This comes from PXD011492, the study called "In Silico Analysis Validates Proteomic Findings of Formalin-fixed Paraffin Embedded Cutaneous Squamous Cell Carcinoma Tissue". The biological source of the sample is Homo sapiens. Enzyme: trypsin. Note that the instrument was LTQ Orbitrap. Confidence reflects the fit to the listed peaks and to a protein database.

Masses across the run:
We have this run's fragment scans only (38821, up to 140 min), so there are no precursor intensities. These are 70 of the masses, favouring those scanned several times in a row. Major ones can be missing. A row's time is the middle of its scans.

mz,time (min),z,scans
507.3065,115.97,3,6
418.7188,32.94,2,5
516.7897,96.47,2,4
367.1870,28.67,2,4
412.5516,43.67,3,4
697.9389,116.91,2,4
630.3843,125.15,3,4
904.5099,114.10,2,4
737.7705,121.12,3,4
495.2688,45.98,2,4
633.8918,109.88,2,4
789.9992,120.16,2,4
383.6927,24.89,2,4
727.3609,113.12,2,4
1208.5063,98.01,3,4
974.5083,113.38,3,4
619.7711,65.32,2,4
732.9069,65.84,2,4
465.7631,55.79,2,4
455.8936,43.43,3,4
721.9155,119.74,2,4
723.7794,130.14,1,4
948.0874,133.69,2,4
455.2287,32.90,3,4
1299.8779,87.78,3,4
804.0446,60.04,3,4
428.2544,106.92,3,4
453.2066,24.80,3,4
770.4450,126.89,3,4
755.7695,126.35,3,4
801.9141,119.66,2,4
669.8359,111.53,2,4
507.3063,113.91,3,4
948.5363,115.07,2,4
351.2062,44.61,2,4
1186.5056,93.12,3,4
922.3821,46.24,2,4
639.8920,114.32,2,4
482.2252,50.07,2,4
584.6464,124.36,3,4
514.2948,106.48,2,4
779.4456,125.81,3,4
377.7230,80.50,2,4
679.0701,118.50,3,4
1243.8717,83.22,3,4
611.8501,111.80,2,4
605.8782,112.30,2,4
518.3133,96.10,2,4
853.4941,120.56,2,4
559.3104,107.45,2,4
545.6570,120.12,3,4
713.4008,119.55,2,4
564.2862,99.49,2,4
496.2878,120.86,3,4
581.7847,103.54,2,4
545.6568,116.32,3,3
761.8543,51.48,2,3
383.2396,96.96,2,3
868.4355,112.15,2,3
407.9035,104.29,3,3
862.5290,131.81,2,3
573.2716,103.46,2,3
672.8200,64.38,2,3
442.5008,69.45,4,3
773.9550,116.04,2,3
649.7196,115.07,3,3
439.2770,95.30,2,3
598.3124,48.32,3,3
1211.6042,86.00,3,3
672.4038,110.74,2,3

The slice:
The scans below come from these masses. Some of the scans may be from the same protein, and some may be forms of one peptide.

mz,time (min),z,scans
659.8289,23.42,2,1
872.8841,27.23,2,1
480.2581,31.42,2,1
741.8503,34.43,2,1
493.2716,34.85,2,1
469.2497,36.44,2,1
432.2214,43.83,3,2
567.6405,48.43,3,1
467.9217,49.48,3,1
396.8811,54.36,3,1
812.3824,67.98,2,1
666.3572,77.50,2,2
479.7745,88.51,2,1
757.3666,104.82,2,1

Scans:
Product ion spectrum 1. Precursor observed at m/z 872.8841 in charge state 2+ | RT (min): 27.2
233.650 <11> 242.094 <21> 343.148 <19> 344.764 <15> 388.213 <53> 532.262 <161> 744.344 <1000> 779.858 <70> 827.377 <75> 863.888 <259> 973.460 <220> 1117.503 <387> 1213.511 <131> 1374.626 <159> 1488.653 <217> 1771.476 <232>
Fragment matches: -
Sequence: unknown

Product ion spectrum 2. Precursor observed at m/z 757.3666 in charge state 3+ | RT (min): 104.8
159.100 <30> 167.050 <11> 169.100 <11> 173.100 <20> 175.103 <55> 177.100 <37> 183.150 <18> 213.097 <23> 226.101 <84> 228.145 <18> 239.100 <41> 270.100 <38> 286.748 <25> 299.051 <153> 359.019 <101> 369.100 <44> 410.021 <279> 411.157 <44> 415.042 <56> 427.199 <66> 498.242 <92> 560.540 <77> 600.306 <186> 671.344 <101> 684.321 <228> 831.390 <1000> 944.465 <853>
Fragment matches:
mz,ion
427.199,y3+
498.242,y4+
684.321,y5+
831.390,y6+
600.306,b5+
671.344,b6+
944.465,b9+
177.100,a1+
Sequence: [+57.0215]-FPQVAATGDGPDIIFWAHDR (outside chance, 35%)

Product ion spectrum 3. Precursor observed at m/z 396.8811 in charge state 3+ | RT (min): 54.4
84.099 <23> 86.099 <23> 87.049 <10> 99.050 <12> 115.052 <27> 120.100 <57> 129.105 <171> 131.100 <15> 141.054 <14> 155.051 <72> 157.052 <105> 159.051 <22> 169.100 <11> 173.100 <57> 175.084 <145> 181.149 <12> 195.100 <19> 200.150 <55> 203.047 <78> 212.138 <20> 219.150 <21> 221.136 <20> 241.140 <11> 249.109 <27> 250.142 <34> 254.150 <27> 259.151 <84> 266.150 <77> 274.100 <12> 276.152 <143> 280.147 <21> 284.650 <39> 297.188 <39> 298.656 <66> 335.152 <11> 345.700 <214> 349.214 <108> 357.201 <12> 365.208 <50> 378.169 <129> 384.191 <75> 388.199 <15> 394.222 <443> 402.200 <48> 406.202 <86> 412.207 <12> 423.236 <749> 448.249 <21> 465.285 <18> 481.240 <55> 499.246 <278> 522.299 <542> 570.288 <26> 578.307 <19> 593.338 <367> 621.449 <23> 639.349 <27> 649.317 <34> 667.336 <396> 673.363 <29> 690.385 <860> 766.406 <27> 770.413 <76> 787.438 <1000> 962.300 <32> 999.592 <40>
Fragment matches:
mz,ion
423.236,y3+
522.299,y4+
593.338,y5+
690.385,y6+
345.700,y6++
787.438,y7+
394.222,y7++
274.100,b3+
402.200,b4+
499.246,b5+
298.656,b6++
667.336,b7+
766.406,b8+
406.202,y3-NH3+
673.363,y6-NH3+
770.413,y7-NH3+
384.191,b4-H2O+
481.240,b5-H2O+
649.317,b7-H2O+
297.188,int. AKP
Sequence: SDAKPPAVFTR (secure, 99%)

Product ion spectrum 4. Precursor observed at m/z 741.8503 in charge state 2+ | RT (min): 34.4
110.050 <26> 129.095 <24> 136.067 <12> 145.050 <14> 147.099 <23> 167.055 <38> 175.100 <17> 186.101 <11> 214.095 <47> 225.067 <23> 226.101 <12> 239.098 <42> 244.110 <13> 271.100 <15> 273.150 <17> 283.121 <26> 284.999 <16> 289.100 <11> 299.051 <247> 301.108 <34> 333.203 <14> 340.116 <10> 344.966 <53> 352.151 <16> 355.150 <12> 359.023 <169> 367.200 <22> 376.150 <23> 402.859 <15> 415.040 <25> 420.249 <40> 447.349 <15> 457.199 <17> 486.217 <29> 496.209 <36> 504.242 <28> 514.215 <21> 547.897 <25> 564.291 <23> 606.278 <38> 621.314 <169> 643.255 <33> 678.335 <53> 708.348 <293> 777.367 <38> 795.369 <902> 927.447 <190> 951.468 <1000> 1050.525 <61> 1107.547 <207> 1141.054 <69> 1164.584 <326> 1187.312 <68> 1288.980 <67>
Fragment matches:
mz,ion
420.249,y4+
564.291,y6+
621.314,y7+
708.348,y8+
795.369,y9+
951.468,y10+
1050.525,y11+
1107.547,y12+
1164.584,y13+
376.150,b5+
777.367,y9-H2O+
301.108,b4-H2O+
514.215,b7-H2O+
Sequence: GSSSGGVK[+27.9949]SSGGSSSVK (probable, 90%)

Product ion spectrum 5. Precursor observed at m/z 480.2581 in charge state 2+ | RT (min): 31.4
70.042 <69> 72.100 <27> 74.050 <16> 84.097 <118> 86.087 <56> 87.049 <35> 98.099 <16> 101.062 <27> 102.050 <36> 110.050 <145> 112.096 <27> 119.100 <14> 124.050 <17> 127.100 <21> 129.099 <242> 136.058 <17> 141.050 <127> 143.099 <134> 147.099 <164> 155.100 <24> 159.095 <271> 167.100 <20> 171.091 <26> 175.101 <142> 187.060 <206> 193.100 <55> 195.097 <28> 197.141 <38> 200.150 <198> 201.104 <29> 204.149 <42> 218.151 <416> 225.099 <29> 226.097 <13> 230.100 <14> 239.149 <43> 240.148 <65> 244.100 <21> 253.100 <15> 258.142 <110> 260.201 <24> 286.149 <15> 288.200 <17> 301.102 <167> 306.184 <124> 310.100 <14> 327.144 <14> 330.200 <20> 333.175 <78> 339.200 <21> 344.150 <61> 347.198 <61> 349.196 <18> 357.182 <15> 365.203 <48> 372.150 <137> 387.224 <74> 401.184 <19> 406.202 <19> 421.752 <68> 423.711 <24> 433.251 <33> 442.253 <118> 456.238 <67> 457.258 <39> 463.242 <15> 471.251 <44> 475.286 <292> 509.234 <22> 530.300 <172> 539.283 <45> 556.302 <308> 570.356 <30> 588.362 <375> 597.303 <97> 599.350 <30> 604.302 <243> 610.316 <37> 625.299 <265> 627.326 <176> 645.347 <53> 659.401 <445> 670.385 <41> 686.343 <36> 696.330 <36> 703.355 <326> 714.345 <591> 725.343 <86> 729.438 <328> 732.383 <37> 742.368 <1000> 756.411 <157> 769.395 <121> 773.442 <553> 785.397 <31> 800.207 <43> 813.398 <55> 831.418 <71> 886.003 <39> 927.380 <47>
Fragment matches:
mz,ion
218.151,y2+
333.175,y3+
475.286,y4+
588.362,y5+
659.401,y6+
330.200,y6++
773.442,y7+
387.224,y7++
372.150,b4+
742.368,b7+
813.398,b8+
570.356,y5-H2O+
756.411,y7-NH3+
610.316,b6-NH3+
725.343,b7-NH3+
344.150,a4+
471.251,prec-H2O++
Sequence: GENALK[+14.0157]DAK (probable, 90%)

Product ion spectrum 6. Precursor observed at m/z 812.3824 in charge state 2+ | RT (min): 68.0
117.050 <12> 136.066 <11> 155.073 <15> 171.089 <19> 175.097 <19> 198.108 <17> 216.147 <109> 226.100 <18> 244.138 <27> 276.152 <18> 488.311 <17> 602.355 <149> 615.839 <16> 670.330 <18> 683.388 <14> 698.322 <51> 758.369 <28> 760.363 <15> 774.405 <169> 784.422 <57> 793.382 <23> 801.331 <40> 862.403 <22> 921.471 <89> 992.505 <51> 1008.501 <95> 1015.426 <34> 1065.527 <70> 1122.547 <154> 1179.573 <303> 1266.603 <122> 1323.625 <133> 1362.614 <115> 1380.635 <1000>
Fragment matches: -
Sequence: not identified

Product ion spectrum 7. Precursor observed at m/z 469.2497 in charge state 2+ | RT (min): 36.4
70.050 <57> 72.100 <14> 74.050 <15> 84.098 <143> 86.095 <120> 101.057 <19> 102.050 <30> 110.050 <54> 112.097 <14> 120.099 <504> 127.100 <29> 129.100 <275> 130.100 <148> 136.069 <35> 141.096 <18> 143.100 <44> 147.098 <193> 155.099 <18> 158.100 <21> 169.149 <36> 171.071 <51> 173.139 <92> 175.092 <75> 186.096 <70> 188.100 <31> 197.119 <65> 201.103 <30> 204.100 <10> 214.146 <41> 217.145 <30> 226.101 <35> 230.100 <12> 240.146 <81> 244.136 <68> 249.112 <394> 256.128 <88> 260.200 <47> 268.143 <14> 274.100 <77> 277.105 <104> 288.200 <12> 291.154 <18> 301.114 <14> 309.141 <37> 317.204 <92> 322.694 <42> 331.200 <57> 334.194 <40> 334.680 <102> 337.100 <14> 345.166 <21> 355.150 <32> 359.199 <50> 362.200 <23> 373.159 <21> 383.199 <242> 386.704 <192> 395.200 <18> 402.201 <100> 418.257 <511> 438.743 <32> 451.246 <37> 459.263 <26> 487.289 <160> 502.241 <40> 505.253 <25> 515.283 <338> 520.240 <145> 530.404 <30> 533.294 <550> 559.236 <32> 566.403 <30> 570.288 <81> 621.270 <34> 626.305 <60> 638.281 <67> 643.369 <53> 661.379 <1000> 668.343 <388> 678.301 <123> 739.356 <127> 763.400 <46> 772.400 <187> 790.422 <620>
Fragment matches:
mz,ion
260.200,y2+
533.294,y5+
661.379,y6+
331.200,y6++
790.422,y7+
520.240,b4+
678.301,b6+
515.283,y5-H2O+
643.369,y6-H2O+
402.201,int. KDTG
86.095,immonium L/I
Sequence: FEKDTGIK (probable, 90%)

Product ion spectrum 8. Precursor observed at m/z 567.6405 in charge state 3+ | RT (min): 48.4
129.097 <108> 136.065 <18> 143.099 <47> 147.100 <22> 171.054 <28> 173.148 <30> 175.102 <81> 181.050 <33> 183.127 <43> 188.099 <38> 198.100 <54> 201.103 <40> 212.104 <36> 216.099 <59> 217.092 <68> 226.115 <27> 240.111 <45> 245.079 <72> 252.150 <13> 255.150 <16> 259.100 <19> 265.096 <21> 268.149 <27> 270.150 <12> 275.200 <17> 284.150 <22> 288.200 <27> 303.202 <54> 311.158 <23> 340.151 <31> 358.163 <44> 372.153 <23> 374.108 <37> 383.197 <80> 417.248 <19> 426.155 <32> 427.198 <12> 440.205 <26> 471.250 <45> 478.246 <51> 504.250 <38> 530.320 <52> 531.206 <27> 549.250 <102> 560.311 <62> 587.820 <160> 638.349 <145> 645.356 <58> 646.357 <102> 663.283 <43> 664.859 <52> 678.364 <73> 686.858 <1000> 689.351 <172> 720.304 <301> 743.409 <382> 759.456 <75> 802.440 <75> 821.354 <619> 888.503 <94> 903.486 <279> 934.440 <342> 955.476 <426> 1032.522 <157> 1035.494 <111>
Fragment matches:
mz,ion
560.311,y4+
689.351,y5+
802.440,y6+
903.486,y7+
1032.522,y8+
587.820,y9++
638.349,y10++
686.858,y11++
743.409,y12++
216.099,b2+
678.364,y11-NH3++
188.099,a2+
Sequence: NTLPTK[+14.0157]ETIEQEKR (probable, 90%)

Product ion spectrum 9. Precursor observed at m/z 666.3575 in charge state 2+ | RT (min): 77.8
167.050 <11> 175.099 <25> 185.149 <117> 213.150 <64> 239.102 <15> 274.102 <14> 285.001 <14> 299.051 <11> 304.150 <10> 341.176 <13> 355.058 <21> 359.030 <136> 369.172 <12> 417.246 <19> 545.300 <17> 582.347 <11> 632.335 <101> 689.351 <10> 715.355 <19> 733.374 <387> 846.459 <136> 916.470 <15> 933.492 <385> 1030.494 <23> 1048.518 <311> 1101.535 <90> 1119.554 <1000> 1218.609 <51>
Fragment matches:
mz,ion
846.459,y7+
933.492,y8+
1048.518,y9+
1119.554,y10+
916.470,y8-NH3+
1101.535,y10-H2O+
274.102,int. ADS
Sequence: VLADSSLEGQK[+57.0215]K (outside chance, 20%); else VLADSSLE[+57.0215]GQKK (outside chance, 15%)
Too few site-determining ions to place the modification firmly.

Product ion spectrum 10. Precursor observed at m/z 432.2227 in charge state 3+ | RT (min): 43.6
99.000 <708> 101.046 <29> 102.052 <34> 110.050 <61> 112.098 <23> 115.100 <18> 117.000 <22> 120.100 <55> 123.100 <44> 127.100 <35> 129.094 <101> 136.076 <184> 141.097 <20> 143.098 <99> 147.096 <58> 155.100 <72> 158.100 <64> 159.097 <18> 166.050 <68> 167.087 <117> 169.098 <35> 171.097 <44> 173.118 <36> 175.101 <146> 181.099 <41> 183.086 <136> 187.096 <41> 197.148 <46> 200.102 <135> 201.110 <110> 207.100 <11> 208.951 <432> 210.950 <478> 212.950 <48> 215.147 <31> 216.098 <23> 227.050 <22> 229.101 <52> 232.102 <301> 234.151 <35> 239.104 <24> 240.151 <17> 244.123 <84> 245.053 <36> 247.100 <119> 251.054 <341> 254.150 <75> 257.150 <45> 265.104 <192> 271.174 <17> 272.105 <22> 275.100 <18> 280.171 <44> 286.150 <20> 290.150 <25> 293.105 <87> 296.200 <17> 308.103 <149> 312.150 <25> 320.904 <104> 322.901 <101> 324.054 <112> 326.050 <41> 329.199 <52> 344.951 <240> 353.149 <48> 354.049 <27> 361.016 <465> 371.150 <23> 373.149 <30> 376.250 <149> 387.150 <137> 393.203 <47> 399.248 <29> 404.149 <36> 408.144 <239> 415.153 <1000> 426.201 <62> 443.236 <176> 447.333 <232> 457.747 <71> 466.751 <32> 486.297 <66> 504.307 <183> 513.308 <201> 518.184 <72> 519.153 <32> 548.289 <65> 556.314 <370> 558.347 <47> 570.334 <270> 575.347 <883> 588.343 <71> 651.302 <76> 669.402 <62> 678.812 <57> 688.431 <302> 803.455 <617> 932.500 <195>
Fragment matches:
mz,ion
376.250,y3+
504.307,y4+
575.347,y5+
688.431,y6+
803.455,y7+
932.500,y8+
466.751,y8++
548.289,y9++
200.102,b2+
486.297,y4-H2O+
457.747,y8-H2O++
136.076,immonium Y
Sequence: AQYEDIAQK[+14.0157]SK (favoured, 80%); else AQYEDIAQKSK[+14.0157] (outside chance, 5%)
Too few site-determining ions to place the modification firmly.

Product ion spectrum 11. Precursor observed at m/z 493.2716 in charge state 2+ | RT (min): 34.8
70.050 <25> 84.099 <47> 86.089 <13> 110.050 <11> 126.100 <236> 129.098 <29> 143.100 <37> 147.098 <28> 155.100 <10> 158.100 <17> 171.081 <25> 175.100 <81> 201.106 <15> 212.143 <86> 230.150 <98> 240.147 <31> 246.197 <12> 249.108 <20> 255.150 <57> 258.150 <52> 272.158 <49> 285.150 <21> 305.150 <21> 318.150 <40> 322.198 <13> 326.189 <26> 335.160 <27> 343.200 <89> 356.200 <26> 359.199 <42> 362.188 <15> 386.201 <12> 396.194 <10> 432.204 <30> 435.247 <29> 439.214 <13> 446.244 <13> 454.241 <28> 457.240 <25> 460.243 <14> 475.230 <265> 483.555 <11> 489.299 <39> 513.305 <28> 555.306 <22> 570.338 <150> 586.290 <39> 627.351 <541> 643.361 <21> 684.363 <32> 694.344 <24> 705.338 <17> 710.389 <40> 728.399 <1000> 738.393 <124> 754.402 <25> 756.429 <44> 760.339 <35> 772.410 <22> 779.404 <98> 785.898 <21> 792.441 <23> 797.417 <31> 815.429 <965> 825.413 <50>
Fragment matches:
mz,ion
359.199,y3+
728.399,y6+
258.150,b3+
386.201,b4+
627.351,b6+
710.389,y6-H2O+
356.200,y6-NH3++
230.150,a3+
Sequence: GSIQIQPSR (uncertain, 40%)

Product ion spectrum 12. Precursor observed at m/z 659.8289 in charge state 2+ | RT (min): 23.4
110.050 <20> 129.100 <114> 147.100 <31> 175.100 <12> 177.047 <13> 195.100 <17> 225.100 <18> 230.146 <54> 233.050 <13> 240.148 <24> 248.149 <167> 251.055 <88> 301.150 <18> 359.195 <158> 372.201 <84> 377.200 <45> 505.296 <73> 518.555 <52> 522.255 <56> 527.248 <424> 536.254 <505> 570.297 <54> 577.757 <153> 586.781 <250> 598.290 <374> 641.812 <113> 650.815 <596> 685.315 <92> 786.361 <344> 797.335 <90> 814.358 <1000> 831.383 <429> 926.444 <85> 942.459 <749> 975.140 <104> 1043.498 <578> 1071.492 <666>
Fragment matches:
mz,ion
377.200,y3+
505.296,y4+
685.315,b6+
814.358,b7+
942.459,b8+
1071.492,b9+
536.254,b9++
586.781,b10++
129.100,y1-H2O+
230.146,y2-H2O+
359.195,y3-H2O+
797.335,b7-NH3+
527.248,b9-H2O++
301.150,a3+
1043.498,a9+
650.815,prec-H2O++
Sequence: [+57.0215]-AEAEAREKETK (outside chance, 35%); else [+57.0215]-AEAERAEKETK (outside chance, 5%)
These differ by one swap of neighbours.

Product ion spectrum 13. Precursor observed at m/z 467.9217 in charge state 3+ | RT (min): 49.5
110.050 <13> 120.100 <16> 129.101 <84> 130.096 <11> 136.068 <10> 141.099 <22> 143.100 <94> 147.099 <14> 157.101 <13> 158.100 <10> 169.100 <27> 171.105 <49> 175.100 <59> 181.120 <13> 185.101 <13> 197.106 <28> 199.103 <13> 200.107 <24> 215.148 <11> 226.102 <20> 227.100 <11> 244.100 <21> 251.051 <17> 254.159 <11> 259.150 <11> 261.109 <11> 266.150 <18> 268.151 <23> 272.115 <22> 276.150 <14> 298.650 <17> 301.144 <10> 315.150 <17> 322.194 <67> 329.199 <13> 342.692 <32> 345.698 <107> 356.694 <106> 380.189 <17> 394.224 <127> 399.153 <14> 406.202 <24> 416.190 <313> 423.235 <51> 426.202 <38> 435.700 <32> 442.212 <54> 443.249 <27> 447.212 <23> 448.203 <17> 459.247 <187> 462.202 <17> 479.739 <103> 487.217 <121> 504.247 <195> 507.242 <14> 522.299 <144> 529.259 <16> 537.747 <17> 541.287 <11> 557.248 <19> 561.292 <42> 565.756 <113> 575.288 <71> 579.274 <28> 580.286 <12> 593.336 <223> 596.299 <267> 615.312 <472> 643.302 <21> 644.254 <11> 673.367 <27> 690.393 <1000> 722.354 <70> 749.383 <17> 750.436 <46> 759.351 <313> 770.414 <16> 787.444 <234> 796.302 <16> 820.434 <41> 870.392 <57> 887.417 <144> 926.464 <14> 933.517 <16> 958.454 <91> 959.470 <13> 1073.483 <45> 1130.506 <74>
Against scan 3, the neutral mass is about 213.12 Da heavier. The peaks in common include scan 3's y3+, y4+, y5+, y6+, y6++, y7+ and y7++. Shifted by that mass: that scan's b3+ to 487.217 (b5+ here), b4+ to 615.312 (b6+ here).
Fragment matches:
mz,ion
423.235,y3+
522.299,y4+
593.336,y5+
690.393,y6+
345.698,y6++
787.444,y7+
394.224,y7++
416.190,b4+
487.217,b5+
615.312,b6+
356.694,b7++
406.202,y3-NH3+
673.367,y6-NH3+
770.414,y7-NH3+
197.106,b2-NH3+
399.153,b4-NH3+
266.150,int. PPA
Sequence: GRSDAKPPAVFTR (secure, 99%)

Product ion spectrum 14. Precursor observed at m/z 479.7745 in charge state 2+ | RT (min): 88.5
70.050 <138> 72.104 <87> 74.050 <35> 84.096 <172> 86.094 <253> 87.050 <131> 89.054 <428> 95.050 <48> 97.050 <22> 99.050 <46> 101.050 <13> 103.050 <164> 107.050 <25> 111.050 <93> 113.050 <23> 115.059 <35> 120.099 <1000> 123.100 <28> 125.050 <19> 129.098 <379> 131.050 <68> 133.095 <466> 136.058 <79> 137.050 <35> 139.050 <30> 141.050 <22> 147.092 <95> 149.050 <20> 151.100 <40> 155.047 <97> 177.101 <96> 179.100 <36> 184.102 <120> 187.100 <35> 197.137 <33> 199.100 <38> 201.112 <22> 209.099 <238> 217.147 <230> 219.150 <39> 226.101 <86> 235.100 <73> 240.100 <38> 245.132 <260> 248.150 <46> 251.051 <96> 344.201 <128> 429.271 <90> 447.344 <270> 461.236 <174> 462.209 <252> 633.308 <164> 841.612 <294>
Fragment matches: -
Sequence: not identified

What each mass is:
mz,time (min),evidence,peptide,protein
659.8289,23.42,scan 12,[+57.0215]-AEAEAREKETK (only a guess),"MYH9 (or a close relative), if the peptide is right"
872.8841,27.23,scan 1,unassigned,-
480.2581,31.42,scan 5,GENALK[+14.0157]DAK,KRT1 (or a close relative)
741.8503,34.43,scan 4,GSSSGGVK[+27.9949]SSGGSSSVK,KRT1 (or a close relative)
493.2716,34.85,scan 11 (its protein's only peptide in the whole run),GSIQIQPSR (only a guess),"TRIM62, if the peptide is right (rests on one peptide)"
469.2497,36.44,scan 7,FEKDTGIK,malE
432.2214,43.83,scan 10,AQYEDIAQK[+14.0157]SK (site uncertain),KRT1 (or a close relative)
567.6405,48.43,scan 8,NTLPTK[+14.0157]ETIEQEKR,TMSB10
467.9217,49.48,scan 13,GRSDAKPPAVFTR,CMA1
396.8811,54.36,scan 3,SDAKPPAVFTR,CMA1
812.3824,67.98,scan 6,unassigned,-
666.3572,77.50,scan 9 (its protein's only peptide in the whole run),VLADSSLEGQK[+57.0215]K (only a guess),"SERPINB12, if the peptide is right (rests on one peptide)"
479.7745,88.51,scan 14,unassigned,-
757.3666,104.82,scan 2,[+57.0215]-FPQVAATGDGPDIIFWAHDR (only a guess),"malE, if the peptide is right"

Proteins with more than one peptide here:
- Scans 3 and 13: 2 peptides of Chymase (CMA1, P23946). These scans cover residues 220-232 of its 247 residues.
- Scans 4, 5 and 10: 3 peptides of Keratin, type II cytoskeletal 1 (KRT1, P04264). These scans cover residues 356-366, 433-441 and 617-633 of its 644 residues.